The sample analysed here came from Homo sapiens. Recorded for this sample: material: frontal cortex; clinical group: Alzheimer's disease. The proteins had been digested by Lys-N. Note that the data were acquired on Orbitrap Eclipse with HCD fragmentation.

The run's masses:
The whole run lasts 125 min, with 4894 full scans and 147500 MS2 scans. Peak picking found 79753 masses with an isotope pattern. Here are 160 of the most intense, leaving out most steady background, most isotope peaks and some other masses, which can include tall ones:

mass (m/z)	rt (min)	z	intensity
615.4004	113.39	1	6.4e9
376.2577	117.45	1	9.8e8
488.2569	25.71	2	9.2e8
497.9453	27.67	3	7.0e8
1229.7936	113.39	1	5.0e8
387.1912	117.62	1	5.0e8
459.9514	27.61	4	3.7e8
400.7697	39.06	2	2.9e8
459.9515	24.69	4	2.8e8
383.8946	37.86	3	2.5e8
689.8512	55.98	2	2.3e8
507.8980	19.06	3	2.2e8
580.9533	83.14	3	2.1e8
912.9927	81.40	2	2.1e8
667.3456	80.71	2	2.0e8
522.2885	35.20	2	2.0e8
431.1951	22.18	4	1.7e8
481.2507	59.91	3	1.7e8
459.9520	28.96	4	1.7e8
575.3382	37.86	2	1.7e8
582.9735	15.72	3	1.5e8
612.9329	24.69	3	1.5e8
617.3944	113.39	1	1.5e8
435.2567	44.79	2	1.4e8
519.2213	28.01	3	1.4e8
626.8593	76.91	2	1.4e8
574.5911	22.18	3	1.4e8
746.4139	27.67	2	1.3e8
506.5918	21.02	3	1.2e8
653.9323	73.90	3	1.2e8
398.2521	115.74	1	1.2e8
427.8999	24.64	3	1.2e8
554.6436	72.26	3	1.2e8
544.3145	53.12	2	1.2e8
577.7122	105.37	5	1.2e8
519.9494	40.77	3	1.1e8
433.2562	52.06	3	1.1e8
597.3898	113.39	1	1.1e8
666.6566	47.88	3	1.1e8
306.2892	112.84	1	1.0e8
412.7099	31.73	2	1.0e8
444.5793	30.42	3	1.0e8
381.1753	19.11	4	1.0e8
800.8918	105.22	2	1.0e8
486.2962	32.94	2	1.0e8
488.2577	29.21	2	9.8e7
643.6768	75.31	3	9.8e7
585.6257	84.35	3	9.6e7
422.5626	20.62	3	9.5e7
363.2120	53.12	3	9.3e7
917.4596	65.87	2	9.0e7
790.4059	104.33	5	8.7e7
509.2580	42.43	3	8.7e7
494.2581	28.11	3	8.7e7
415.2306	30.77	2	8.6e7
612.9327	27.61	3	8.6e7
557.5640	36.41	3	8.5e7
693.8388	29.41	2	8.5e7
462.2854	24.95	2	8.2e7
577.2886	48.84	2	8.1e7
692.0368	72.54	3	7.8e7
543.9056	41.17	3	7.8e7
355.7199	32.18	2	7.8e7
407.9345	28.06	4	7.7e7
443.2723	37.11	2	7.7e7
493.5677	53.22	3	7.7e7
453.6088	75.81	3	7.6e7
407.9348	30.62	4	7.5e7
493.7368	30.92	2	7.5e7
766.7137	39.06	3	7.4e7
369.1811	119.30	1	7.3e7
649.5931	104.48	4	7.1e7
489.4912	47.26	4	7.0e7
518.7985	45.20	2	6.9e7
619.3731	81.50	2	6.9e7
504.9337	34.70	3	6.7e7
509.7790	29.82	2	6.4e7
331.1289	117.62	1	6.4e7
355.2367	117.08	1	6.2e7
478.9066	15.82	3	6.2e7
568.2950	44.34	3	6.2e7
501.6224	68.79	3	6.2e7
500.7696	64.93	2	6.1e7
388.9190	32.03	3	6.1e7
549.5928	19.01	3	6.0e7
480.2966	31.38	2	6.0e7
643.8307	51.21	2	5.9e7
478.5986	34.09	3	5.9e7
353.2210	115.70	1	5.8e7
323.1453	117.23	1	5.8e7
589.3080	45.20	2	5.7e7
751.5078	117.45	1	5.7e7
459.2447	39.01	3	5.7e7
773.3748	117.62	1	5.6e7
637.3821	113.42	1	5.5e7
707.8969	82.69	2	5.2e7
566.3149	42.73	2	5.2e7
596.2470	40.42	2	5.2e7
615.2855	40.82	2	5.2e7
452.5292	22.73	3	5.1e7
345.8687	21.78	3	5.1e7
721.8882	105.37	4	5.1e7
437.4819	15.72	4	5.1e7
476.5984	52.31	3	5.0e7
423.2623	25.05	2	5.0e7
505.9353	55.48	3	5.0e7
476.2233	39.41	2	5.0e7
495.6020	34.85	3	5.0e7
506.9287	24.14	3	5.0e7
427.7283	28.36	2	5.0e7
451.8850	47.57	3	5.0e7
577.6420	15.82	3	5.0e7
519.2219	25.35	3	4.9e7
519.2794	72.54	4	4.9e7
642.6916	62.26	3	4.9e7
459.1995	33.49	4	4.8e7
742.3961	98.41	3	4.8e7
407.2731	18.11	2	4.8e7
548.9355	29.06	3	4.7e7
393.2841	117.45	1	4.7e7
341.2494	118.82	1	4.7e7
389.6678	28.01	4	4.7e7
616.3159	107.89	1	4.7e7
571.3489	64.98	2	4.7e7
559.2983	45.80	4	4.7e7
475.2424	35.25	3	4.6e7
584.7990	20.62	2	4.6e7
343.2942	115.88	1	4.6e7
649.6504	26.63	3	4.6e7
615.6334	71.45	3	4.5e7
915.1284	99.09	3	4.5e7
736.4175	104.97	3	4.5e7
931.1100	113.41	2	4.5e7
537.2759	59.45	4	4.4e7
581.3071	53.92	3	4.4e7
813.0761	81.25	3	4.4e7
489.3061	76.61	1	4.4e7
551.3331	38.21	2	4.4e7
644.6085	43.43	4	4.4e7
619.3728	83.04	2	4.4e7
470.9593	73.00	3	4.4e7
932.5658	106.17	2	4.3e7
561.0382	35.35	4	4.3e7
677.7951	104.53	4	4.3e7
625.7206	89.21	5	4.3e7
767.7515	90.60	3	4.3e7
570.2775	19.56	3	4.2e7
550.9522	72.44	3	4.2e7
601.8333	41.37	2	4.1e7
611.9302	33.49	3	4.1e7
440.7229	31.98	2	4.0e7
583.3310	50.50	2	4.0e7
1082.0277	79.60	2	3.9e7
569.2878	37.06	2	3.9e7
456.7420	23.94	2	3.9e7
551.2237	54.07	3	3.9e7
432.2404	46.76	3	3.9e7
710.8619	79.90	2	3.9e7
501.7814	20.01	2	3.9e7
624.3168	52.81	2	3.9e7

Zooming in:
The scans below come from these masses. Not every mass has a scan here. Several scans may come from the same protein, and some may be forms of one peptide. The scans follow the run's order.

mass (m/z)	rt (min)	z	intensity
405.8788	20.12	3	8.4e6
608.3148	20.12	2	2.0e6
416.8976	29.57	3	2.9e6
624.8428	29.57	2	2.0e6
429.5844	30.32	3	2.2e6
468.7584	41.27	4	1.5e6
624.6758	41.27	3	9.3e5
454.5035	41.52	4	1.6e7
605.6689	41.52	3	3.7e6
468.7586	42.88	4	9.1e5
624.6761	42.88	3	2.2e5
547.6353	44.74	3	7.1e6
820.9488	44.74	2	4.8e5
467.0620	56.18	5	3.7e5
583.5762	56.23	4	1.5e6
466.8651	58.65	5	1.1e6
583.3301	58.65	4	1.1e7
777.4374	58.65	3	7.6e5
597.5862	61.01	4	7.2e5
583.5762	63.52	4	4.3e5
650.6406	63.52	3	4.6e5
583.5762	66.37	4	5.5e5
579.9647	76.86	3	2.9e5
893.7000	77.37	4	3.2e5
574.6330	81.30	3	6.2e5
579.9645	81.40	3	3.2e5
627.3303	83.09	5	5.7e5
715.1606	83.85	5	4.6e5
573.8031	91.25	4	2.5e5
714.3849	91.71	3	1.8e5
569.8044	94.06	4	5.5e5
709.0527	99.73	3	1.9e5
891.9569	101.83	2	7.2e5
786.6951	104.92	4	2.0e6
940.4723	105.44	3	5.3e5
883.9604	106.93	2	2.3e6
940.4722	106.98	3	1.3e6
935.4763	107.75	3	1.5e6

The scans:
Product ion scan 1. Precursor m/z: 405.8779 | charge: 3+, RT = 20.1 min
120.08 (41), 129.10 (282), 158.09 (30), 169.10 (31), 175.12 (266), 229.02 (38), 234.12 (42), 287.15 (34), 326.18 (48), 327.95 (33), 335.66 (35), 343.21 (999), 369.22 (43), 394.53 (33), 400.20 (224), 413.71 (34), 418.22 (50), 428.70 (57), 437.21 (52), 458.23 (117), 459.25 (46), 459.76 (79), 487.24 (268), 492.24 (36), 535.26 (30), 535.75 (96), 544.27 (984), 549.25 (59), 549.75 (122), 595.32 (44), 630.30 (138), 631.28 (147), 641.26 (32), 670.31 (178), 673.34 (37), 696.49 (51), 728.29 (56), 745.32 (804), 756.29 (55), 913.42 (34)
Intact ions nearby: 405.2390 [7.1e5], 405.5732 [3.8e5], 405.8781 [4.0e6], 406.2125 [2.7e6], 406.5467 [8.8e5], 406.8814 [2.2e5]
First choice: KNFRPDDPAR
Probability: 0.99
From: Dynamin-1 (DNM1, Q05193)
Peak assignments: 175.12 = y1, 343.21 = y3, 458.23 = y4, 670.31 = y6, 335.66 = y6 2+, 413.71 = y7 2+, 487.24 = y8 2+, 544.27 = y9 2+, 437.21 = b7 2+, 158.09 = y1-NH3, 326.18 = y3-NH3, 535.26 = y9-H2O 2+, 535.75 = y9-NH3 2+, 428.70 = b7-NH3 2+, 400.20 = prec-NH3 3+, 169.10 = PA internal, 418.22 = NFR internal, 120.08 = immonium F

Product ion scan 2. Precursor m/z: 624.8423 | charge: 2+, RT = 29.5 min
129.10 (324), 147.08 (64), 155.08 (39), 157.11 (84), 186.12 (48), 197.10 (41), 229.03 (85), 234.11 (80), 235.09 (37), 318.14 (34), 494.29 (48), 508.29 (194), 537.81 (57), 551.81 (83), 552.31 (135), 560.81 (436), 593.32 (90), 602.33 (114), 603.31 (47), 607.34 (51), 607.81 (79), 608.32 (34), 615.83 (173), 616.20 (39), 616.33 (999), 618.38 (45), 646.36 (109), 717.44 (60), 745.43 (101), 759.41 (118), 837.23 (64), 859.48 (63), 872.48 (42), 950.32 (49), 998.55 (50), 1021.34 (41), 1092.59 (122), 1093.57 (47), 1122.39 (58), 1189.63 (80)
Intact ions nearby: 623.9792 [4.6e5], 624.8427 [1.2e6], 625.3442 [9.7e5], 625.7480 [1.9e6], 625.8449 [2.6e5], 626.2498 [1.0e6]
First choice: RGYIGVVNRSQ
Probability: 0.99
From: Dynamin-1 (DNM1, Q05193) (or a close relative)
Peak assignments: 147.08 = y1, 234.11 = y2, 603.31 = y5, 759.41 = y7, 872.48 = y8, 1092.59 = y10, 646.36 = b6, 745.43 = b7, 859.48 = b8, 508.29 = b9 2+, 551.81 = b10 2+, 197.10 = b2-NH3, 998.55 = b9-NH3, 717.44 = a7, 615.83 = prec-H2O 2+, 616.33 = prec-NH3 2+

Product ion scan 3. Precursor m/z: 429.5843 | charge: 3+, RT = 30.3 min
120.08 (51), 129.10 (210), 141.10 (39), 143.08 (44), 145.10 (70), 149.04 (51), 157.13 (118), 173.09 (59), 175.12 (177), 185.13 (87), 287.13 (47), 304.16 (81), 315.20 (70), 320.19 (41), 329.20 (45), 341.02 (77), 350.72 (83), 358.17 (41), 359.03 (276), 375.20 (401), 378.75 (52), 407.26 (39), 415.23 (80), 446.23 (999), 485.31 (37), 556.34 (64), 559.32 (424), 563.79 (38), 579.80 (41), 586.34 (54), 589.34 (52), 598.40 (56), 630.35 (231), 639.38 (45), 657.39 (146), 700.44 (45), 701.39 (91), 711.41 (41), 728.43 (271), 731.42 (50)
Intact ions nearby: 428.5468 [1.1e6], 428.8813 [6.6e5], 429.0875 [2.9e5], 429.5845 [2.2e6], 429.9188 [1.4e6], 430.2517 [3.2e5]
First choice: KKDITAALAAER
Probability: 0.99
From: Dynamin-1 (DNM1, Q05193)
Peak assignments: 175.12 = y1, 304.16 = y2, 375.20 = y3, 446.23 = y4, 559.32 = y5, 630.35 = y6, 701.39 = y7, 129.10 = b2 2+, 485.31 = b4, 657.39 = b6, 329.20 = b6 2+, 728.43 = b7, 287.13 = y2-NH3, 358.17 = y3-NH3, 639.38 = b6-H2O, 320.19 = b6-H2O 2+, 711.41 = b7-NH3, 143.08 = AA internal, 145.10 = TA-CO internal, 157.13 = AL-CO internal, 173.09 = TA internal, 185.13 = AL internal

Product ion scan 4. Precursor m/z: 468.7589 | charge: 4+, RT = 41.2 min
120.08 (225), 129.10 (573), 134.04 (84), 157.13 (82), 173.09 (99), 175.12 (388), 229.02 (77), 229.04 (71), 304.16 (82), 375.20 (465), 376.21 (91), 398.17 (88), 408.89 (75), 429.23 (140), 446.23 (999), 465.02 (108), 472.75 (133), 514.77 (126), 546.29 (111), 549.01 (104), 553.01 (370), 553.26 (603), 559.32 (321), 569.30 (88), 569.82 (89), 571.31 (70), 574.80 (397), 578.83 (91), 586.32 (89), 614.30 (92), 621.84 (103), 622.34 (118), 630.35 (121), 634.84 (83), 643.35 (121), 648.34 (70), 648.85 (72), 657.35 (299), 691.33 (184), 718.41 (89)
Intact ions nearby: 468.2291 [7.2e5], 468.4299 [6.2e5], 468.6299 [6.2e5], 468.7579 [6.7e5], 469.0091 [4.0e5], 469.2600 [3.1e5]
First choice: KD[+57.0215]IDGKKDITAALAAER
Probability: 0.20
Other contenders: KDID[+57.0215]GKKDITAALAAER - 0.20; KDIDGK[+57.0215]KDITAALAAER - 0.20
Too few site-determining ions to place the modification firmly.
From: Dynamin-1 (DNM1, Q05193), if the peptide is right
Peak assignments for the leading candidate: 175.12 = y1, 304.16 = y2, 375.20 = y3, 446.23 = y4, 559.32 = y5, 630.35 = y6, 586.32 = b10 2+, 621.84 = b11 2+, 657.35 = b12 2+, 648.85 = b12-NH3 2+, 622.34 = b11 2+ isotope

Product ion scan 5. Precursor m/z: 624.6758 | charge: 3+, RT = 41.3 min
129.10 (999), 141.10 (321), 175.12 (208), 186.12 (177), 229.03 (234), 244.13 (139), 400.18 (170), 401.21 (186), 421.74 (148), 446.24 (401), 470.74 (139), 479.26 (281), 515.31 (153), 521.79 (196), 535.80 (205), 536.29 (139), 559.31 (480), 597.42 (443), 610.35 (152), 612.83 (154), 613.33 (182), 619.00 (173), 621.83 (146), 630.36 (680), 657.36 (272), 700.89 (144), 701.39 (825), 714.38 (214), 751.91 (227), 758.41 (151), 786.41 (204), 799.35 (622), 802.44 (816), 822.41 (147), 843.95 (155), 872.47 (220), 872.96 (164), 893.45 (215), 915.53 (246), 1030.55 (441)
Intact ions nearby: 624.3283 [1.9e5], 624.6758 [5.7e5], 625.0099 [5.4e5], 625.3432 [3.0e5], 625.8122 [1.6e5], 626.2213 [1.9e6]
Compared with scan 3, the neutral mass is about 585.27 Da heavier. The peaks in common include scan 3's y1, y4, y5, y6 and y7. Moved by the same mass, divided by the ion's charge: that scan's b2 2+ to 421.74 (b7 2+ here), b6 2+ to 621.83 (b11 2+ here).
First choice: KDIDGK[+57.0215]KDITAALAAER
Probability: 0.60
Other contenders: KDIDGKK[+57.0215]DITAALAAER - 0.10
Too few site-determining ions to place the modification firmly.
From: Dynamin-1 (DNM1, Q05193), if the peptide is right
Peak assignments for the leading candidate: 175.12 = y1, 446.24 = y4, 559.31 = y5, 630.36 = y6, 701.39 = y7, 802.44 = y8, 915.53 = y9, 1030.55 = y10, 700.89 = y13 2+, 758.41 = y14 2+, 244.13 = b2, 714.38 = b6, 421.74 = b7 2+, 479.26 = b8 2+, 535.80 = b9 2+, 621.83 = b11 2+, 657.36 = b12 2+, 613.33 = y6-NH3, 470.74 = b8-NH3 2+, 612.83 = b11-H2O 2+, 619.00 = prec-NH3 3+

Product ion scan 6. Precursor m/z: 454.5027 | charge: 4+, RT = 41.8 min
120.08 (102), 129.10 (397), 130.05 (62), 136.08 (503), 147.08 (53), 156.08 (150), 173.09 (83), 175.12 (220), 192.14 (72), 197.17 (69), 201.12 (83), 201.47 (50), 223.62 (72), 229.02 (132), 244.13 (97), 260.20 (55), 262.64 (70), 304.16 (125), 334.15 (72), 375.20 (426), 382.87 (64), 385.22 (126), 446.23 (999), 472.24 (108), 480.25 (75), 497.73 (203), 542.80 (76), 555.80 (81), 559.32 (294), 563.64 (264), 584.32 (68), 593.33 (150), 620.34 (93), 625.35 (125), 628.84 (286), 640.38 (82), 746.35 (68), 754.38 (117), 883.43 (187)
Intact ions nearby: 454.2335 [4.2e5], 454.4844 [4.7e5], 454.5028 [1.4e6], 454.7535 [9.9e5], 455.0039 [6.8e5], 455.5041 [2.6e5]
Against scan 3, the neutral mass is about 528.25 Da heavier. Recurring here: scan 3's y1, y2, y3, y4 and y5. Shifted by that mass, divided by the ion's charge: that scan's b6 2+ to 593.33 (b11 2+ here).
First choice: KDIDGKKDITAALAAER
Probability: 0.99
From: Dynamin-1 (DNM1, Q05193)
Peak assignments: 175.12 = y1, 304.16 = y2, 375.20 = y3, 446.23 = y4, 223.62 = y4 2+, 559.32 = y5, 244.13 = b2, 472.24 = b4, 593.33 = b11 2+, 628.84 = b12 2+, 584.32 = b11-H2O 2+, 173.09 = TA internal

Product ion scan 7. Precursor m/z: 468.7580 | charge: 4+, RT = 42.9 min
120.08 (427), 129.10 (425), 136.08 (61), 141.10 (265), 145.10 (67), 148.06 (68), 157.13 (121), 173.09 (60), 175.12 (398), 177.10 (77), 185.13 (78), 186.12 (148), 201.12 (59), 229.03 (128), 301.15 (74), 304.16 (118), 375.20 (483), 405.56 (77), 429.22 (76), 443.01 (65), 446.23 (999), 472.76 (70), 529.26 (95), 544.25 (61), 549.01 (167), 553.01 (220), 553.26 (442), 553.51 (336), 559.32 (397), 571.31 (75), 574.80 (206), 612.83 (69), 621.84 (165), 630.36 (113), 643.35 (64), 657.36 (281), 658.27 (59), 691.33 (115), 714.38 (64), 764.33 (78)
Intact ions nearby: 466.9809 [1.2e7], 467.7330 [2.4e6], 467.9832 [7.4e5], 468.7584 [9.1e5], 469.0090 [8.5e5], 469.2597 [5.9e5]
First choice: [+57.0215]-KDIDGKKDITAALAAER
Probability: 0.30
Other contenders: KD[+57.0215]IDGKKDITAALAAER - 0.20; K[+57.0215]DIDGKKDITAALAAER - 0.15
Too few site-determining ions to place the modification firmly.
From: Dynamin-1 (DNM1, Q05193), if the peptide is right
Peak assignments for the leading candidate: 175.12 = y1, 304.16 = y2, 375.20 = y3, 446.23 = y4, 559.32 = y5, 630.36 = y6, 186.12 = b1, 301.15 = b2, 529.26 = b4, 714.38 = b6, 621.84 = b11 2+, 657.36 = b12 2+, 571.31 = y11-NH3 2+, 612.83 = b11-H2O 2+, 145.10 = TA-CO internal, 157.13 = AL-CO internal, 173.09 = TA internal, 185.13 = AL internal

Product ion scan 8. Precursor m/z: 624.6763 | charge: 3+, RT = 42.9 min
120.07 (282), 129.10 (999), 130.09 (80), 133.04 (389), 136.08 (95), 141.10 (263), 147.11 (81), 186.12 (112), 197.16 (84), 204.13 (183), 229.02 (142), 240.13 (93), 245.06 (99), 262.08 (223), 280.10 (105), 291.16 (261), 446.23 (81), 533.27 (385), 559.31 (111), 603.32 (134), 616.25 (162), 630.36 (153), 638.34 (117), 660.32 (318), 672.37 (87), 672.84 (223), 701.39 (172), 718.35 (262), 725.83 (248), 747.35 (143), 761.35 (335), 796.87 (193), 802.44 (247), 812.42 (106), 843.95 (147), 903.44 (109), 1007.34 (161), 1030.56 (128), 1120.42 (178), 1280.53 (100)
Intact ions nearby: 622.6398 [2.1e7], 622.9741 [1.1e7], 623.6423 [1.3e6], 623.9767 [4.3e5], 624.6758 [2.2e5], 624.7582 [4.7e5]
First choice: K[+57.0215]DIDGKKDITAALAAER
Probability: 0.20
Other contenders: [+57.0215]-KDIDGKKDITAALAAER - 0.10
Too few site-determining ions to place the modification firmly.
From: Dynamin-1 (DNM1, Q05193), if the peptide is right
Peak assignments for the leading candidate: 446.23 = y4, 559.31 = y5, 630.36 = y6, 701.39 = y7, 802.44 = y8, 1030.56 = y10, 843.95 = y16 2+

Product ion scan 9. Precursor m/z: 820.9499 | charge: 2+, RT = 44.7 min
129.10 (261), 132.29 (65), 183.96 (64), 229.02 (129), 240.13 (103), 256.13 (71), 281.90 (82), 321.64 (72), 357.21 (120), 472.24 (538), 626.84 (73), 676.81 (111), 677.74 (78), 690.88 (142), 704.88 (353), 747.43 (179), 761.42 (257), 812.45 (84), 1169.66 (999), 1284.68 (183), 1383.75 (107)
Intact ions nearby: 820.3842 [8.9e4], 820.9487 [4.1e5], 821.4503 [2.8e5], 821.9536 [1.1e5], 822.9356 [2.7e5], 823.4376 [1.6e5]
First choice: KEVDPQGQRTIGVIT
Probability: 0.90
From: Dynamin-1 (DNM1, Q05193)
Peak assignments: 1169.66 = y11, 1284.68 = y12, 1383.75 = y13, 357.21 = b3, 472.24 = b4, 626.84 = b11 2+, 704.88 = b13 2+, 761.42 = b14 2+, 240.13 = b2-H2O, 812.45 = prec-NH3 2+

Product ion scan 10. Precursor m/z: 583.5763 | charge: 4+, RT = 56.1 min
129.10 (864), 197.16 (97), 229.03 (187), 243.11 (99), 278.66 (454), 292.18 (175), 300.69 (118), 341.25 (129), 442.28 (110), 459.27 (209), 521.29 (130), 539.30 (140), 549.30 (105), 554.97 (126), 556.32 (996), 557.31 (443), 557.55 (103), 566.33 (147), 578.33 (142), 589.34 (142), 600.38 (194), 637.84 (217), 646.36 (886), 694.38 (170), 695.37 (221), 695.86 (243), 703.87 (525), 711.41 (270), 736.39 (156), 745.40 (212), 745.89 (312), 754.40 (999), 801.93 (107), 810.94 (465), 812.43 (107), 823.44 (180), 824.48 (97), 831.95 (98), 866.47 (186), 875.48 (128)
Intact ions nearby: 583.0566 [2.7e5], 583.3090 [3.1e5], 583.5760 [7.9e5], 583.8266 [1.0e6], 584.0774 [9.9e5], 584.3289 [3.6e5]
First choice: KVLNQQLTN[+0.9840]HIRDTLPGLRN
Probability: 0.98
From: Dynamin-1 (DNM1, Q05193)
Peak assignments: 459.27 = y4, 556.32 = y5, 278.66 = y5 2+, 521.29 = y9 2+, 646.36 = y11 2+, 703.87 = y12 2+, 754.40 = y13 2+, 810.94 = y14 2+, 341.25 = b3, 292.18 = b5 2+, 711.41 = b6, 831.95 = b14 2+, 554.97 = b14 3+, 539.30 = y5-NH3, 637.84 = y11-NH3 2+, 745.40 = y13-H2O 2+, 745.89 = y13-NH3 2+, 801.93 = y14-H2O 2+, 566.33 = b5-NH3, 694.38 = b6-NH3, 823.44 = b14-NH3 2+, 243.11 = NQ internal

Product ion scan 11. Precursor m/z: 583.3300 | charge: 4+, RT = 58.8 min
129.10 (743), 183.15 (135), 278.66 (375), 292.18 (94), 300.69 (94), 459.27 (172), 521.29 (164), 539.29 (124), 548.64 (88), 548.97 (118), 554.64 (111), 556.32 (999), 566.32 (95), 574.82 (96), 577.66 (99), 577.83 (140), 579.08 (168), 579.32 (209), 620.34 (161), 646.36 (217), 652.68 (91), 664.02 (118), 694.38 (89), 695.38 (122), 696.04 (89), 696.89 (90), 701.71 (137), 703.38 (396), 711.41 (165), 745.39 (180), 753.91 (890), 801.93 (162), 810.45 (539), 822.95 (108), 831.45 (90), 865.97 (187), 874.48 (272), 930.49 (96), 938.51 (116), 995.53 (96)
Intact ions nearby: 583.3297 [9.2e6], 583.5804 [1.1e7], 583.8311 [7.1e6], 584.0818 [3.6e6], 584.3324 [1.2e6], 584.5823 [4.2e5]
Relative to scan 10, this peptide measures about 0.99 Da lighter. Shared peaks include that scan's b5 2+, b6, y4, y5, y5 2+, y9 2+ and y11 2+. Moved by the same mass, divided by the ion's charge: scan 10's b14 2+ to 831.45, b14 3+ to 554.64, y12 2+ to 703.38, y13 2+ to 753.91, y14 2+ to 810.45.
First choice: KVLNQQLTNHIRDTLPGLRN
Probability: 0.99
From: Dynamin-1 (DNM1, Q05193)
Peak assignments: 459.27 = y4, 556.32 = y5, 278.66 = y5 2+, 521.29 = y9 2+, 577.83 = y10 2+, 646.36 = y11 2+, 703.38 = y12 2+, 753.91 = y13 2+, 810.45 = y14 2+, 874.48 = y15 2+, 938.51 = y16 2+, 995.53 = y17 2+, 664.02 = y17 3+, 701.71 = y18 3+, 292.18 = b5 2+, 711.41 = b6, 831.45 = b14 2+, 554.64 = b14 3+, 539.29 = y5-NH3, 745.39 = y13-NH3 2+, 801.93 = y14-NH3 2+, 865.97 = y15-NH3 2+, 566.32 = b5-NH3, 694.38 = b6-NH3, 822.95 = b14-NH3 2+, 579.08 = prec-NH3 4+, 579.32 = prec-NH3 4+ isotope

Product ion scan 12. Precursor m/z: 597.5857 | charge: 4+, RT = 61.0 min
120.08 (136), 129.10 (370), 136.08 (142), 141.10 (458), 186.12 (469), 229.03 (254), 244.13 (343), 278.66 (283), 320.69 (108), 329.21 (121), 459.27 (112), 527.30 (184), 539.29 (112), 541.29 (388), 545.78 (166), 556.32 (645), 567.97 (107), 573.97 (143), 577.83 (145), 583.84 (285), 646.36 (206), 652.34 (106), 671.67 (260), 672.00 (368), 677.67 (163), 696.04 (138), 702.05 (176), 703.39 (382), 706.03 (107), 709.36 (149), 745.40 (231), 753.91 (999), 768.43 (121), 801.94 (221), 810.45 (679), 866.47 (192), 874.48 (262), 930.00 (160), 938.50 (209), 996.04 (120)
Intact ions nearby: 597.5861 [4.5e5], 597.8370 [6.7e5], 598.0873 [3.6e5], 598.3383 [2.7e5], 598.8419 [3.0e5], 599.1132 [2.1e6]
First choice: K[+57.0215]VLNQQLTNHIRDTLPGLRN
Probability: 0.50
Other contenders: [+57.0215]-KVLNQQLTNHIRDTLPGLRN - 0.25
Too few site-determining ions to place the modification firmly.
From: Dynamin-1 (DNM1, Q05193), if the peptide is right
Peak assignments for the leading candidate: 459.27 = y4, 556.32 = y5, 278.66 = y5 2+, 577.83 = y10 2+, 646.36 = y11 2+, 703.39 = y12 2+, 753.91 = y13 2+, 810.45 = y14 2+, 874.48 = y15 2+, 938.50 = y16 2+, 320.69 = b5 2+, 768.43 = b6, 539.29 = y5-NH3, 745.40 = y13-NH3 2+, 801.94 = y14-NH3 2+, 930.00 = y16-NH3 2+

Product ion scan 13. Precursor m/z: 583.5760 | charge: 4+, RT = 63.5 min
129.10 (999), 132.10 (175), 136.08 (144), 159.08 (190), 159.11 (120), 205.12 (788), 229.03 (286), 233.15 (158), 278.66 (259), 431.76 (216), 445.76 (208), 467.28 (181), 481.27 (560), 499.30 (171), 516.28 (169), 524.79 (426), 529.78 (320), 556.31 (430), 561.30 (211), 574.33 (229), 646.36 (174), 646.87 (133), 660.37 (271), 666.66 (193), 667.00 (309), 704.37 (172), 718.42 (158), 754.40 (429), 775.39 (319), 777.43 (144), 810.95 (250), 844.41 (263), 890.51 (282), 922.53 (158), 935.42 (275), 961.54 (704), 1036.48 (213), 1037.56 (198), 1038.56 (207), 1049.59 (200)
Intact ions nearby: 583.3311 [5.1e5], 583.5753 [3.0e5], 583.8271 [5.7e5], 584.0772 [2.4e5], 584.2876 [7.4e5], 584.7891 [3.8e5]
The same precursor as scan 10, but 7 min later. The peaks in common include that scan's y5, y5 2+, y11 2+, y13 2+ and y14 2+.
First choice: KVLNQQLTN[+0.9840]HIRDTLPGLRN
Probability: 0.55
From: Dynamin-1 (DNM1, Q05193), if the peptide is right
Peak assignments: 556.31 = y5, 278.66 = y5 2+, 646.36 = y11 2+, 754.40 = y13 2+, 810.95 = y14 2+

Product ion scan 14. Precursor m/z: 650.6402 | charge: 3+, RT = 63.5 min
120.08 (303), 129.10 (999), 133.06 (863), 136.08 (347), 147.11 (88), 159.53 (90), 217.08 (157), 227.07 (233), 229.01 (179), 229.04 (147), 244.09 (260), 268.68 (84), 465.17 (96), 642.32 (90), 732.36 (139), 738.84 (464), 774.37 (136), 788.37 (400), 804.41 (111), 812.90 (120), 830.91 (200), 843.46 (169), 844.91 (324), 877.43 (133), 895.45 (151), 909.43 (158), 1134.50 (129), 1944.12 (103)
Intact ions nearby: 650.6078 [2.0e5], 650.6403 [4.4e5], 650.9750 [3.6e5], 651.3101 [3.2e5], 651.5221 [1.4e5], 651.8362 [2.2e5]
First choice: KLDLM[+15.9949]DEGTDARDVLEN
Probability: 0.90
From: Dynamin-1 (DNM1, Q05193) (or a close relative)
Peak assignments: 133.06 = y1, 732.36 = b6, 1134.50 = b10, 738.84 = b13 2+, 788.37 = b14 2+, 844.91 = b15 2+, 909.43 = b16 2+, 244.09 = y2-H2O, 217.08 = TD internal

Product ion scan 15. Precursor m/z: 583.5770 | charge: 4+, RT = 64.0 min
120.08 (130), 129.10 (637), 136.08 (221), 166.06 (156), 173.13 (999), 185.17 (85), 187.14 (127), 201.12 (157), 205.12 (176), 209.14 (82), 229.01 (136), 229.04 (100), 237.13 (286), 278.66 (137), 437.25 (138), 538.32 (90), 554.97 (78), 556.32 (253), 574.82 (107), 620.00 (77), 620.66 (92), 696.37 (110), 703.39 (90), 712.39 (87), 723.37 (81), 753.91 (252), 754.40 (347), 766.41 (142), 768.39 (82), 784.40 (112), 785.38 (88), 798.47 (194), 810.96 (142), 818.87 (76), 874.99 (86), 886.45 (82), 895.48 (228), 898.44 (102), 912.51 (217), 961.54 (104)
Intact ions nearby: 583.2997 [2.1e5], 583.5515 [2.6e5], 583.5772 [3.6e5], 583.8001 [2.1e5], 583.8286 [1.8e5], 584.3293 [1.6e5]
The same precursor as scan 10, but 8 min later. A modification may sit on another residue here, which would move the fragments between the two sites. Shared peaks include that scan's b14 3+, y5 and y5 2+.
First choice: KVLN[+0.9840]QQLTNHIRDTLPGLRN
Probability: 0.50
Other contenders: KVLNQ[+0.9840]QLTNHIRDTLPGLRN - 0.20; KVLNQQ[+0.9840]LTNHIRDTLPGLRN - 0.15
Too few site-determining ions to place the modification firmly.
From: Dynamin-1 (DNM1, Q05193)
Peak assignments for the leading candidate: 556.32 = y5, 278.66 = y5 2+, 703.39 = y12 2+, 753.91 = y13 2+, 712.39 = b6, 554.97 = b14 3+

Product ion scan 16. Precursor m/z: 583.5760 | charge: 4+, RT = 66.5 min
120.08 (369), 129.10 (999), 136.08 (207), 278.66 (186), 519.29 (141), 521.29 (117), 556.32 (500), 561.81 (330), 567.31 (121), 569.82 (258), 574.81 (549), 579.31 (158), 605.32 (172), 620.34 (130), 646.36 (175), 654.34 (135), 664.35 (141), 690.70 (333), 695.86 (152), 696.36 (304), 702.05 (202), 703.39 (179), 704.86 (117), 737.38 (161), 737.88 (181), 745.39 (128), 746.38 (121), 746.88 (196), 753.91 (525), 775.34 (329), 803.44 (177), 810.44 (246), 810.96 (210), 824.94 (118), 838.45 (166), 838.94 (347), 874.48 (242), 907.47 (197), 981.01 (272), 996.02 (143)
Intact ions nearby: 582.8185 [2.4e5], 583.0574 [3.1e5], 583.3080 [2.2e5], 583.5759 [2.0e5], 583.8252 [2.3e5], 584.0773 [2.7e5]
The same precursor as scan 10, but 10 min later. A modification may sit on another residue here, which would move the fragments between the two sites. Shared peaks include scan 10's y5, y5 2+, y9 2+ and y11 2+.
First choice: KVLN[+0.9840]QQLTNHIRDTLPGLRN
Probability: 0.55
Other contenders: KVLNQ[+0.9840]QLTNHIRDTLPGLRN - 0.30
Too few site-determining ions to place the modification firmly.
From: Dynamin-1 (DNM1, Q05193)
Peak assignments for the leading candidate: 556.32 = y5, 278.66 = y5 2+, 521.29 = y9 2+, 646.36 = y11 2+, 703.39 = y12 2+, 753.91 = y13 2+, 874.48 = y15 2+, 996.02 = y17 2+, 664.35 = y17 3+, 702.05 = y18 3+, 745.39 = y13-NH3 2+, 567.31 = b5-NH3

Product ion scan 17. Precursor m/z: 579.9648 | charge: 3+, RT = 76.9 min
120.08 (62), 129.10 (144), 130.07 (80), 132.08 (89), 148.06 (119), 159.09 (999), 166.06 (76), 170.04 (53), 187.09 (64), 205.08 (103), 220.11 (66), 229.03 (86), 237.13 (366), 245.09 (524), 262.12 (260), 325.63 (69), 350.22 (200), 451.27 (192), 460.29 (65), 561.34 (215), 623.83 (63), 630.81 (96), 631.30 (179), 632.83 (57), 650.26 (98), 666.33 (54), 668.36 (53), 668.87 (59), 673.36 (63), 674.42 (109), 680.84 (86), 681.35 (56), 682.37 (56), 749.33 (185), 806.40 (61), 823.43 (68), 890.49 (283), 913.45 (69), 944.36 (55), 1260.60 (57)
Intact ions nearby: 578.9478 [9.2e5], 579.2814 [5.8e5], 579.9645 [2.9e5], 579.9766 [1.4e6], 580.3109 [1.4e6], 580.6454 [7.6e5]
First choice: KC[+57.0215]VDM[+15.9949]VVSELTATIR
Probability: 0.90
From: a variant or close relative of Dynamin-1 (DNM1, Q05193)
Peak assignments: 460.29 = y4, 561.34 = y5, 674.42 = y6, 890.49 = y8, 650.26 = b5, 325.63 = b5 2+, 749.33 = b6, 1260.60 = b11-H2O

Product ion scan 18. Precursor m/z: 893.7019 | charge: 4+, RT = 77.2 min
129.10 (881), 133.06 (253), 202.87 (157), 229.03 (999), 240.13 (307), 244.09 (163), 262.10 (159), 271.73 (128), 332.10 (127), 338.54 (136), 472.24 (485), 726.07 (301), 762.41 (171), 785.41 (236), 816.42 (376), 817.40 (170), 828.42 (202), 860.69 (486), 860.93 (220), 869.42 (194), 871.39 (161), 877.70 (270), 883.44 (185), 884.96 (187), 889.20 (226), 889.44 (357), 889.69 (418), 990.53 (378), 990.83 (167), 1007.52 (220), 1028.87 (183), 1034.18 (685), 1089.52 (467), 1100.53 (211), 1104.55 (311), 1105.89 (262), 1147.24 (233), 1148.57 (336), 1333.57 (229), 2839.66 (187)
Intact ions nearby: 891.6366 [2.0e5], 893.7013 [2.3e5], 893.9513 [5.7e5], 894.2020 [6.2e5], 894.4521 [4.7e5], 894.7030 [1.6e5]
First choice: KEVDPQGQRTIGVITKLDLM[+15.9949]DEGTDARDVLEN
Probability: 0.90
From: Dynamin-1 (DNM1, Q05193)
Peak assignments: 133.06 = y1, 262.10 = y2, 816.42 = y7, 1089.52 = y10, 1333.57 = y12, 1034.18 = y28 3+, 1148.57 = y31 3+, 472.24 = b4, 785.41 = b21 3+, 828.42 = b22 3+, 1147.24 = b31 3+, 244.09 = y2-H2O, 240.13 = b2-H2O, 877.70 = prec-CH4SO 4+, 889.20 = prec-H2O 4+, 889.44 = prec-NH3 4+, 889.69 = prec-NH3 4+ isotope

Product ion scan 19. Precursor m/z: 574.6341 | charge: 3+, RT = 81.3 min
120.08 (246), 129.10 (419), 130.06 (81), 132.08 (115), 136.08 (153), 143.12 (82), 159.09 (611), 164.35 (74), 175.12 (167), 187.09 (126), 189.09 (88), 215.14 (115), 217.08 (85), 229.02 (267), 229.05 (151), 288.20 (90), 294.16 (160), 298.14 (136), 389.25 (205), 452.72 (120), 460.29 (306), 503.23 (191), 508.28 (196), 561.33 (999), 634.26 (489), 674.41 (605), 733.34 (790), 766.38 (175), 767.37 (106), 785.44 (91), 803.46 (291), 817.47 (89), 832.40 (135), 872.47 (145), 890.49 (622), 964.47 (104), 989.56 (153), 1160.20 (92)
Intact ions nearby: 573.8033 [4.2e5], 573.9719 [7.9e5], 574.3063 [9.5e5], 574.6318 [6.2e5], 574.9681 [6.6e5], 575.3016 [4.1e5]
Compared with scan 17, the neutral mass is about 15.99 Da lighter. The peaks in common include scan 17's y4, y5, y6 and y8. Moved by the same mass: that scan's b6 to 733.34.
First choice: KC[+57.0215]VDMVVSELTATIR
Probability: 0.99
From: a variant or close relative of Dynamin-1 (DNM1, Q05193)
Peak assignments: 175.12 = y1, 288.20 = y2, 389.25 = y3, 460.29 = y4, 561.33 = y5, 674.41 = y6, 803.46 = y7, 890.49 = y8, 989.56 = y9, 503.23 = b4, 733.34 = b6, 832.40 = b7, 785.44 = y7-H2O, 189.09 = SE-CO internal, 215.14 = LT internal, 217.08 = SE internal

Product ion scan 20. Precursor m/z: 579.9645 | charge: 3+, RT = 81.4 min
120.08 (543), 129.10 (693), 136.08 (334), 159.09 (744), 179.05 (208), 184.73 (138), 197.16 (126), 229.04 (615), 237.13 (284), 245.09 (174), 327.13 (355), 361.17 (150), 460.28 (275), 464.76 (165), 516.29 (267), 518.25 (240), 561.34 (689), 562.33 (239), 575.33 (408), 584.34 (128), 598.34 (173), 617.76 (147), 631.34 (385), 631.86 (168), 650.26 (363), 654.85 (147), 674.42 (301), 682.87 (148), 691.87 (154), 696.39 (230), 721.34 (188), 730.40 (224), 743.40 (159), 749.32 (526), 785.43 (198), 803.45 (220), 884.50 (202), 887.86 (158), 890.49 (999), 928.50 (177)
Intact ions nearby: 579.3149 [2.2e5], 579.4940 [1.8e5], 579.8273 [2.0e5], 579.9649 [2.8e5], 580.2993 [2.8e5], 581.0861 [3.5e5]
Same precursor as scan 17, but 4 min later. The peaks in common include that scan's b5, b6, y4, y5, y6 and y8.
First choice: KC[+57.0215]VDM[+15.9949]VVSELTATIR
Probability: 0.99
From: a variant or close relative of Dynamin-1 (DNM1, Q05193)
Peak assignments: 460.28 = y4, 561.34 = y5, 674.42 = y6, 803.45 = y7, 890.49 = y8, 650.26 = b5, 749.32 = b6

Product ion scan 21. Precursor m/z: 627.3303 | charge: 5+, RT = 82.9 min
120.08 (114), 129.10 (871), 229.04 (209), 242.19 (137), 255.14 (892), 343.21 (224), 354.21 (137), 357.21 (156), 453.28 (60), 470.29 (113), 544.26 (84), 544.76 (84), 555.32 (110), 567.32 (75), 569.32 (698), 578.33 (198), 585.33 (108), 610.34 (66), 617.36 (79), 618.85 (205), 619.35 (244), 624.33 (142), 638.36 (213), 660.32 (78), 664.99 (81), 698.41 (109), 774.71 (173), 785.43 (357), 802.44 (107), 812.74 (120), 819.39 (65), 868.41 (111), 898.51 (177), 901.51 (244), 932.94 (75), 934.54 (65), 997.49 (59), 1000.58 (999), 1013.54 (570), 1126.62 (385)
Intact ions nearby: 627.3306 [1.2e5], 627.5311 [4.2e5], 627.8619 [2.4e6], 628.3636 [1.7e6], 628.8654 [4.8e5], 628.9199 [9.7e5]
First choice: KLQSQLLSIEKEVEEYKNFRPDDPAR
Probability: 0.90
From: Dynamin-1 (DNM1, Q05193)
Peak assignments: 343.21 = y3, 544.26 = y9 2+, 868.41 = y14 2+, 932.94 = y15 2+, 664.99 = y16 3+, 774.71 = y19 3+, 242.19 = b2, 585.33 = b5, 698.41 = b6, 567.32 = b5-H2O, 120.08 = immonium F, 544.76 = y9 2+ isotope
Probable co-eluting peptide: KLDLFANVVHV, 2+, precursor 627.86. Ions: 255.14 = y2, 354.21 = y3, 357.21 = b3, 453.28 = y4, 470.29 = b4, 638.36 = y6, 785.43 = y7, 802.44 = b7, 898.51 = y8, 901.51 = b8, 1000.58 = b9, 1013.54 = y9, 1126.62 = y10

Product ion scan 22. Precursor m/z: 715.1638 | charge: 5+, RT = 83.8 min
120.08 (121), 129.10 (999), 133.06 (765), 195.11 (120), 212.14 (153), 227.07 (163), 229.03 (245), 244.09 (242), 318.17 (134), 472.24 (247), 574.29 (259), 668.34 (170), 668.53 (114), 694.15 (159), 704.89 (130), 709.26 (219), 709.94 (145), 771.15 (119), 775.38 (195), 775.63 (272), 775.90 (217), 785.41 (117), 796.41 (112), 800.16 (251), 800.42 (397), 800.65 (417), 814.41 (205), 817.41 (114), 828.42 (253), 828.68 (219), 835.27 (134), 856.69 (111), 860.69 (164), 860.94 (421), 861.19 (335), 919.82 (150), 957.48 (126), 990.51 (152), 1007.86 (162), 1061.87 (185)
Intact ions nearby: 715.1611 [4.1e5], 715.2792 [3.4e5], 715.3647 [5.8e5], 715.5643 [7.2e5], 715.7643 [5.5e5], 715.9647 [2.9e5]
The same neutral mass as scan 18, at another charge, but 7 min later. The peaks in common include that scan's b4, b21 3+, b22 3+ and y1.
First choice: KEVDPQGQRTIGVITKLDLM[+15.9949]DEGTDARDVLEN
Probability: 0.60
From: Dynamin-1 (DNM1, Q05193), if the peptide is right
Peak assignments: 133.06 = y1, 472.24 = b4, 704.89 = b13 2+, 785.41 = b21 3+, 828.42 = b22 3+, 244.09 = y2-H2O

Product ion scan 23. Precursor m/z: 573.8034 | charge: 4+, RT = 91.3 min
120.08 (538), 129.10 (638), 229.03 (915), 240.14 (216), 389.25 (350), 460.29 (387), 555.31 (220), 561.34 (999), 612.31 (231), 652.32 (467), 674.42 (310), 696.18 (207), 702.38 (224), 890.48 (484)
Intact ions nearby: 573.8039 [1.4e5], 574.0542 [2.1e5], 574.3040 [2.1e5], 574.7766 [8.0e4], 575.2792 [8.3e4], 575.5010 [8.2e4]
Relative to scan 17, the neutral mass is about 554.31 Da heavier. The peaks in common include that scan's y4, y5, y6 and y8.
First choice: KEPSIKC[+57.0215]VDM[+15.9949]VVSELTATIR
Probability: 0.90
From: a variant or close relative of Dynamin-1 (DNM1, Q05193)
Peak assignments: 389.25 = y3, 460.29 = y4, 561.34 = y5, 674.42 = y6, 890.48 = y8, 555.31 = b5, 652.32 = b11 2+, 240.14 = b2-H2O

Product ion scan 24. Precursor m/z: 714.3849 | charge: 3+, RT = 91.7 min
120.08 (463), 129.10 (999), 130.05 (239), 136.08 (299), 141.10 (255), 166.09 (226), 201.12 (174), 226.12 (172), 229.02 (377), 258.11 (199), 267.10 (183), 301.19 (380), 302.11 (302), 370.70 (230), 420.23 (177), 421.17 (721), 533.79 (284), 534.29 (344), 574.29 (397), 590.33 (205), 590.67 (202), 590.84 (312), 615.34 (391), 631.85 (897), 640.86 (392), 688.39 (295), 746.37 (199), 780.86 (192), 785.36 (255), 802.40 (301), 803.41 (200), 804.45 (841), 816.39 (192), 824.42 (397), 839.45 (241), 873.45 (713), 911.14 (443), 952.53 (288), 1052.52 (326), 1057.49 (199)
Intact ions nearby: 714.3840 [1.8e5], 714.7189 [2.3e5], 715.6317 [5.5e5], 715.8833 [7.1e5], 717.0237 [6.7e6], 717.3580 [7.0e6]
First choice: RVYSPHVLNLTLVDLPGM[+15.9949]T
Probability: 0.98
From: Dynamin-1 (DNM1, Q05193)
Peak assignments: 267.10 = y2, 421.17 = y4, 370.70 = b6 2+, 839.45 = b7, 420.23 = b7 2+, 952.53 = b8, 533.79 = b9 2+, 590.33 = b10 2+, 640.86 = b11 2+, 804.45 = b14 2+, 120.08 = b2-NH3 2+, 631.85 = b11-H2O 2+, 688.39 = b12-H2O 2+, 302.11 = PGM[+15.9949] internal, 136.08 = immonium Y, 534.29 = b9 2+ isotope

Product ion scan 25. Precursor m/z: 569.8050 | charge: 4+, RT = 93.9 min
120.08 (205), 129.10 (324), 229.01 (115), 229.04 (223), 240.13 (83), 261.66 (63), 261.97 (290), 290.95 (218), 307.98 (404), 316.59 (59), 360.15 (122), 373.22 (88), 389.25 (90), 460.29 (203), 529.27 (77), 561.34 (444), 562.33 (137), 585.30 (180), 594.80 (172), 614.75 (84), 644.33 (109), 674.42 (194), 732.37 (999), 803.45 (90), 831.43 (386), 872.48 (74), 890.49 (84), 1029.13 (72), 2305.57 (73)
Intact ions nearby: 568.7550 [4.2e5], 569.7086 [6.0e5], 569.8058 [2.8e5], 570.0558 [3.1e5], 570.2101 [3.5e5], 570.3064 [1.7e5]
Compared with scan 23, the neutral mass is about 15.99 Da lighter. The peaks in common include that scan's y3, y4, y5, y6 and y8. Shifted by that mass, divided by the ion's charge: that scan's b11 2+ to 644.33.
First choice: KEPSIKC[+57.0215]VDMVVSELTATIR
Probability: 0.90
From: a variant or close relative of Dynamin-1 (DNM1, Q05193)
Peak assignments: 389.25 = y3, 460.29 = y4, 561.34 = y5, 674.42 = y6, 890.49 = y8, 529.27 = b9 2+, 594.80 = b10 2+, 644.33 = b11 2+, 872.48 = y8-H2O, 240.13 = b2-H2O

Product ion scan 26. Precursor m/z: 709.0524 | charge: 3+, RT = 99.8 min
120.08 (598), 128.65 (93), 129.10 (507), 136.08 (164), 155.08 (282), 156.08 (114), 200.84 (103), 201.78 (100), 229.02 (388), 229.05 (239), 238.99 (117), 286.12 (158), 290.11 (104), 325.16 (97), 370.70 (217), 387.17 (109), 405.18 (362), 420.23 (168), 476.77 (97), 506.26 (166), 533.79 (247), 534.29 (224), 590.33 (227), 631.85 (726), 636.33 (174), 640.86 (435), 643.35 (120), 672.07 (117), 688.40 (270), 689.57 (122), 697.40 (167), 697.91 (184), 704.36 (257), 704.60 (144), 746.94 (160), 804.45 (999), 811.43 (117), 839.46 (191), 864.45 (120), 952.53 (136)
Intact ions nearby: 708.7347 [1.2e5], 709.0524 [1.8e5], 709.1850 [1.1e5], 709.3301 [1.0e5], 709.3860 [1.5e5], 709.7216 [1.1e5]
Against scan 24, the neutral mass is about 16.00 Da lighter. The peaks in common include scan 24's b6 2+, b7, b7 2+, b8, b9 2+, b10 2+, b11 2+ and b14 2+. Moved by the same mass: that scan's y4 to 405.18.
First choice: RVYSPHVLNLTLVDLPGMT
Probability: 0.99
From: Dynamin-1 (DNM1, Q05193)
Peak assignments: 405.18 = y4, 506.26 = b4, 370.70 = b6 2+, 839.46 = b7, 420.23 = b7 2+, 952.53 = b8, 476.77 = b8 2+, 533.79 = b9 2+, 590.33 = b10 2+, 640.86 = b11 2+, 697.40 = b12 2+, 746.94 = b13 2+, 804.45 = b14 2+, 290.11 = y3-H2O, 387.17 = y4-H2O, 120.08 = b2-NH3 2+, 631.85 = b11-H2O 2+, 688.40 = b12-H2O 2+, 155.08 = PG internal, 286.12 = PGM internal, 136.08 = immonium Y, 697.91 = b12 2+ isotope

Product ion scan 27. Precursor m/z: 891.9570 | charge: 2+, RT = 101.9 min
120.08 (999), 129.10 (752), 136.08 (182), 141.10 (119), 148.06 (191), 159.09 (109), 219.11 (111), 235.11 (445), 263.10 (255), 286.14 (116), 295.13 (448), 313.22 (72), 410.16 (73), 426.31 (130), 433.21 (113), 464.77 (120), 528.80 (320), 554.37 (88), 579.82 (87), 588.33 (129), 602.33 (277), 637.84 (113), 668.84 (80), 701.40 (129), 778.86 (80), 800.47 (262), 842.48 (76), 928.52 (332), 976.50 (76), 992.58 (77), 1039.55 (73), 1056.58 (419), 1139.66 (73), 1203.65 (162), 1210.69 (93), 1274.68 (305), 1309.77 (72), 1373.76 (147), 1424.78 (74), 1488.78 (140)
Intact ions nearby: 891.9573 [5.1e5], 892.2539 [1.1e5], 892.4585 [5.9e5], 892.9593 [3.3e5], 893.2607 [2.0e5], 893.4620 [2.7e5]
First choice: KALLQM[+15.9949]VQQFAVDFE
Probability: 0.99
From: Dynamin-1 (DNM1, Q05193) (or a close relative)
Peak assignments: 148.06 = y1, 295.13 = y2, 410.16 = y3, 313.22 = b3, 426.31 = b4, 554.37 = b5, 701.40 = b6, 800.47 = b7, 928.52 = b8, 464.77 = b8 2+, 1056.58 = b9, 528.80 = b9 2+, 1203.65 = b10, 602.33 = b10 2+, 1274.68 = b11, 637.84 = b11 2+, 1373.76 = b12, 1488.78 = b13, 992.58 = b9-CH4SO, 1039.55 = b9-NH3, 1139.66 = b10-CH4SO, 1210.69 = b11-CH4SO, 1309.77 = b12-CH4SO, 1424.78 = b13-CH4SO, 219.11 = FA internal, 235.11 = DF-CO internal, 263.10 = DF internal, 286.14 = AVD internal, 433.21 = FAVD internal, 120.08 = immonium F

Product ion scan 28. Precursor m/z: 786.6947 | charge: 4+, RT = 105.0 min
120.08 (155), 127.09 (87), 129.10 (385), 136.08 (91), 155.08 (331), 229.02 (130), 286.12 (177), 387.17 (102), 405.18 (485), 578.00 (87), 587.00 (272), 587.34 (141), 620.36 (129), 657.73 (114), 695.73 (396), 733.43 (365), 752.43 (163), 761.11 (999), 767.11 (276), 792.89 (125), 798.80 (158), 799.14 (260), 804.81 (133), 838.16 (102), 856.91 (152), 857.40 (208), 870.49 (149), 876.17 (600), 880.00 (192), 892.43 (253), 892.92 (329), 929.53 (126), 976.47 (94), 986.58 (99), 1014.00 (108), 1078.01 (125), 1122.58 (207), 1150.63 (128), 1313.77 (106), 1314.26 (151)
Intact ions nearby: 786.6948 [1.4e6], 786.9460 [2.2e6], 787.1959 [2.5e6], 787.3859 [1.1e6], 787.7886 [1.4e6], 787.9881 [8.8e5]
Against scan 26, this peptide measures about 1018.61 Da heavier. Recurring here: scan 26's y4. Shifted by that mass, divided by the ion's charge: that scan's b6 2+ to 880.00 (b16 2+ here), b7 2+ to 929.53 (b17 2+ here), b14 2+ to 1313.77 (b24 2+ here).
First choice: KGISPVPINLRVYSPHVLNLTLVDLPGMT
Probability: 0.90
From: Dynamin-1 (DNM1, Q05193)
Peak assignments: 405.18 = y4, 880.00 = b16 2+, 587.00 = b16 3+, 929.53 = b17 2+, 657.73 = b18 3+, 695.73 = b19 3+, 733.43 = b20 3+, 767.11 = b21 3+, 804.81 = b22 3+, 1313.77 = b24 2+, 876.17 = b24 3+, 387.17 = y4-H2O, 286.12 = PGM internal, 136.08 = immonium Y

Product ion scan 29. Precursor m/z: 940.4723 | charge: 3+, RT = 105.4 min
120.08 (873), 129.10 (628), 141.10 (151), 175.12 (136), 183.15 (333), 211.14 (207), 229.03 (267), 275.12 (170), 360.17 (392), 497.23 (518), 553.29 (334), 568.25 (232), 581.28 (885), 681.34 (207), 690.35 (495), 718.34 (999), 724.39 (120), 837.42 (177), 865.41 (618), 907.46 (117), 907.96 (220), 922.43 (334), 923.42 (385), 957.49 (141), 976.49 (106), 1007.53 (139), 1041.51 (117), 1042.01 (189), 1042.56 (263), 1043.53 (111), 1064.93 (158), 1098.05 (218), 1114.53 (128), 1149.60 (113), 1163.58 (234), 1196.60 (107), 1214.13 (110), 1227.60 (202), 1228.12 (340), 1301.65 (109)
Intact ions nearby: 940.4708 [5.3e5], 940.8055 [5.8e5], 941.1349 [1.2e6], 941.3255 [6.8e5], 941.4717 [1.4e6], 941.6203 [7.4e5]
First choice: KVPVGDQPPDIEFQIRDM[+15.9949]LMQFVT
Probability: 0.90
From: Dynamin-1 (DNM1, Q05193)
Peak assignments: 724.39 = b7, 1041.51 = b18 2+, 1098.05 = b19 2+, 1163.58 = b20 2+, 1227.60 = b21 2+, 690.35 = y11-H2O 2+, 211.14 = b2-NH3, 120.08 = immonium F, 1042.01 = b18 2+ isotope

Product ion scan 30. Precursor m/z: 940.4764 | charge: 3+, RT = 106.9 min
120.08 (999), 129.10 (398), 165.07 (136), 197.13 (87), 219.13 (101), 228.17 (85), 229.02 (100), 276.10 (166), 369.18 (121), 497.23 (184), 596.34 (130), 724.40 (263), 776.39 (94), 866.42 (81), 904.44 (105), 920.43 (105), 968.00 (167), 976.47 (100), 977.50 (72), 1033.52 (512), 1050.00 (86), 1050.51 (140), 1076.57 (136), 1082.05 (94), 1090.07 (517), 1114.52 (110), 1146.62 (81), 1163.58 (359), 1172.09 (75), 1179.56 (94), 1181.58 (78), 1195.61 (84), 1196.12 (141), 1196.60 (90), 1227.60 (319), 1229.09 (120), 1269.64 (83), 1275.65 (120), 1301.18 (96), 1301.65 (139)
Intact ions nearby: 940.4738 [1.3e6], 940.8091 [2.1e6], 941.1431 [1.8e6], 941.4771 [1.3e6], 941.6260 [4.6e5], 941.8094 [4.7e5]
The same precursor as scan 29. A modification may sit on another residue here, which would move the fragments between the two sites. The peaks in common include scan 29's b7, b20 2+ and b21 2+.
First choice: KVPVGDQPPDIEFQIRDMLM[+15.9949]QFVT
Probability: 0.95
Other contenders: KVPVGDQPPDIEFQIRDM[+15.9949]LMQFVT - 0.05
Too few site-determining ions to place the modification firmly.
From: Dynamin-1 (DNM1, Q05193)
Peak assignments for the leading candidate: 219.13 = y2, 1269.64 = y10, 228.17 = b2, 596.34 = b6, 724.40 = b7, 1033.52 = b10, 1146.62 = b11, 1275.65 = b12, 968.00 = b17 2+, 1090.07 = b19 2+, 1163.58 = b20 2+, 1227.60 = b21 2+, 197.13 = VP internal, 276.10 = M[+15.9949]Q internal, 369.18 = PVGD internal, 497.23 = PVGDQ internal, 120.08 = immonium F

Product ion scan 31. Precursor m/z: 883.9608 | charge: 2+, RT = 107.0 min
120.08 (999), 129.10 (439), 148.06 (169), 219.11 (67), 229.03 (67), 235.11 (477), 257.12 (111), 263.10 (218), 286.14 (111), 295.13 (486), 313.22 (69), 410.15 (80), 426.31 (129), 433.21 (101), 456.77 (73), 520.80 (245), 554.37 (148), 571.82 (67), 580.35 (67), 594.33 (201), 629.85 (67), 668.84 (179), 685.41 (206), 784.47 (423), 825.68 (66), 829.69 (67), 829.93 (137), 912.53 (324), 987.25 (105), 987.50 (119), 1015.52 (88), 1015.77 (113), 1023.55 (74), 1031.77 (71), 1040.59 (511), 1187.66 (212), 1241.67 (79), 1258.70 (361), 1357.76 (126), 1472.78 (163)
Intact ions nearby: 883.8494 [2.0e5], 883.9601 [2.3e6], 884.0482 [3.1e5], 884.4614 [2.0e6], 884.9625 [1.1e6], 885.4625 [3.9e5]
Compared with scan 27, this peptide measures about 15.99 Da lighter. Shared peaks include that scan's b3, b4, b5, y1, y2 and y3. Moved by the same mass, divided by the ion's charge: scan 27's b6 to 685.41, b7 to 784.47, b8 to 912.53, b8 2+ to 456.77, b9 to 1040.59.
First choice: KALLQMVQQFAVDFE
Probability: 0.99
From: Dynamin-1 (DNM1, Q05193) (or a close relative)
Peak assignments: 148.06 = y1, 295.13 = y2, 410.15 = y3, 313.22 = b3, 426.31 = b4, 554.37 = b5, 685.41 = b6, 784.47 = b7, 912.53 = b8, 456.77 = b8 2+, 1040.59 = b9, 520.80 = b9 2+, 1187.66 = b10, 594.33 = b10 2+, 1258.70 = b11, 629.85 = b11 2+, 1357.76 = b12, 1472.78 = b13, 1023.55 = b9-NH3, 1241.67 = b11-NH3, 219.11 = FA internal, 235.11 = DF-CO internal, 257.12 = QQ internal, 263.10 = DF internal, 286.14 = AVD internal, 433.21 = FAVD internal, 120.08 = immonium F

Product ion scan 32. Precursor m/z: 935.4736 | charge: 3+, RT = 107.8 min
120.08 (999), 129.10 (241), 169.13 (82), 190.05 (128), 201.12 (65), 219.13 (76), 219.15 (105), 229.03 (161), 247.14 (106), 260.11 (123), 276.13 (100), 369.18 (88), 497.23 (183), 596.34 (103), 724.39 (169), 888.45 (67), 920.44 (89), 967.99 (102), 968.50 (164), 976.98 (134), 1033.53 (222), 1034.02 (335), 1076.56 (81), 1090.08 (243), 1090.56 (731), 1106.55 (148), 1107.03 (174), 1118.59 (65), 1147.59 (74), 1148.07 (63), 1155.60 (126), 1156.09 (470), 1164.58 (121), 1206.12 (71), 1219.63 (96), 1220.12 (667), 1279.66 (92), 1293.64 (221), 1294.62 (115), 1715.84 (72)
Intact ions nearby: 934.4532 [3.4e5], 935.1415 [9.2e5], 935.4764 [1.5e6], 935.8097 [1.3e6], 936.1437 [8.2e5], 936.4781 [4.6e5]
Compared with scan 29, this peptide measures about 15.00 Da lighter. Recurring here: scan 29's b7. Moved by the same mass, divided by the ion's charge: that scan's b18 2+ to 1034.02, b19 2+ to 1090.56, b20 2+ to 1156.09, b21 2+ to 1220.12.
First choice: KVPVGDQPPDIEFQ[+0.9840]IRDMLMQFVT
Probability: 0.75
From: Dynamin-1 (DNM1, Q05193), if the peptide is right
Peak assignments: 219.13 = y2, 596.34 = b6, 724.39 = b7, 1033.53 = b10, 968.50 = b17 2+, 1034.02 = b18 2+, 1090.56 = b19 2+, 1156.09 = b20 2+, 1220.12 = b21 2+, 1293.64 = b22 2+, 201.12 = y2-H2O, 219.15 = FV-CO internal, 247.14 = FV internal, 260.11 = MQ internal, 276.13 = QF internal, 369.18 = PVGD internal, 497.23 = PVGDQ internal, 120.08 = immonium F

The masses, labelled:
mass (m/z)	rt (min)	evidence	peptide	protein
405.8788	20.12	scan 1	KNFRPDDPAR	DNM1
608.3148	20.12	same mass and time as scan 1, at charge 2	KNFRPDDPAR	DNM1
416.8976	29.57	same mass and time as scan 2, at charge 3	RGYIGVVNRSQ	DNM1 (or a close relative)
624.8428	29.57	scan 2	RGYIGVVNRSQ	DNM1 (or a close relative)
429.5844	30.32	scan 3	KKDITAALAAER	DNM1
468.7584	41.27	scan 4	KD[+57.0215]IDGKKDITAALAAER (only a guess)	DNM1, if the peptide is right
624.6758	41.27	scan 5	KDIDGK[+57.0215]KDITAALAAER (uncertain)	DNM1, if the peptide is right
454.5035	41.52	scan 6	KDIDGKKDITAALAAER	DNM1
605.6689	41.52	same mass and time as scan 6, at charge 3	KDIDGKKDITAALAAER	DNM1
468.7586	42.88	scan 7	[+57.0215]-KDIDGKKDITAALAAER (only a guess)	DNM1, if the peptide is right
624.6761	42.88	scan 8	K[+57.0215]DIDGKKDITAALAAER (only a guess)	DNM1, if the peptide is right
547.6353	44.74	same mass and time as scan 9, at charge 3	KEVDPQGQRTIGVIT	DNM1
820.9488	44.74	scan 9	KEVDPQGQRTIGVIT	DNM1
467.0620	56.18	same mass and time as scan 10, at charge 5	KVLNQQLTN[+0.9840]HIRDTLPGLRN	DNM1
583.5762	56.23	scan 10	KVLNQQLTN[+0.9840]HIRDTLPGLRN	DNM1
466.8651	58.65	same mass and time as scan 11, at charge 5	KVLNQQLTNHIRDTLPGLRN	DNM1
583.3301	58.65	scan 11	KVLNQQLTNHIRDTLPGLRN	DNM1
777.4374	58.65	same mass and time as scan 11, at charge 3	KVLNQQLTNHIRDTLPGLRN	DNM1
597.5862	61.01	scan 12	K[+57.0215]VLNQQLTNHIRDTLPGLRN (only a guess)	DNM1, if the peptide is right
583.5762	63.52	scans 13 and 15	KVLNQQLTN[+0.9840]HIRDTLPGLRN (uncertain)	DNM1, if the peptide is right
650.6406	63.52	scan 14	KLDLM[+15.9949]DEGTDARDVLEN	DNM1 (or a close relative)
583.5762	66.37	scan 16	KVLN[+0.9840]QQLTNHIRDTLPGLRN (site uncertain)	DNM1
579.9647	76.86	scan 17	KC[+57.0215]VDM[+15.9949]VVSELTATIR	a variant or close relative of DNM1
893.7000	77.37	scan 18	KEVDPQGQRTIGVITKLDLM[+15.9949]DEGTDARDVLEN	DNM1
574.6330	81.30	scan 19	KC[+57.0215]VDMVVSELTATIR	a variant or close relative of DNM1
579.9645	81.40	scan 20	KC[+57.0215]VDM[+15.9949]VVSELTATIR	a variant or close relative of DNM1
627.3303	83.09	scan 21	KLQSQLLSIEKEVEEYKNFRPDDPAR	DNM1
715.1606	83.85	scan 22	KEVDPQGQRTIGVITKLDLM[+15.9949]DEGTDARDVLEN (uncertain)	DNM1, if the peptide is right
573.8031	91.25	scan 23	KEPSIKC[+57.0215]VDM[+15.9949]VVSELTATIR	a variant or close relative of DNM1
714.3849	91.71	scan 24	RVYSPHVLNLTLVDLPGM[+15.9949]T	DNM1
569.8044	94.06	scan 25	KEPSIKC[+57.0215]VDMVVSELTATIR	a variant or close relative of DNM1
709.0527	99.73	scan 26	RVYSPHVLNLTLVDLPGMT	DNM1
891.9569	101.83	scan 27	KALLQM[+15.9949]VQQFAVDFE	DNM1 (or a close relative)
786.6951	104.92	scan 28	KGISPVPINLRVYSPHVLNLTLVDLPGMT	DNM1
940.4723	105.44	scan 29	KVPVGDQPPDIEFQIRDM[+15.9949]LMQFVT	DNM1
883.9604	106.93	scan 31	KALLQMVQQFAVDFE	DNM1 (or a close relative)
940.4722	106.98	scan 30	KVPVGDQPPDIEFQIRDMLM[+15.9949]QFVT (site uncertain)	DNM1
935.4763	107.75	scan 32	KVPVGDQPPDIEFQ[+0.9840]IRDMLMQFVT (uncertain)	DNM1, if the peptide is right

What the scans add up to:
- Scans 1, 2, 3, 6, 9, 10, 11, 14, 15, 16, 17, 18, 19, 20, 21, 23, 24, 25, 26, 27, 28, 29, 30 and 31: 15 peptides of Dynamin-1 (DNM1, Q05193) or of its close relatives. Scans 4, 5, 7, 8, 12, 13, 22 and 32 may belong here too.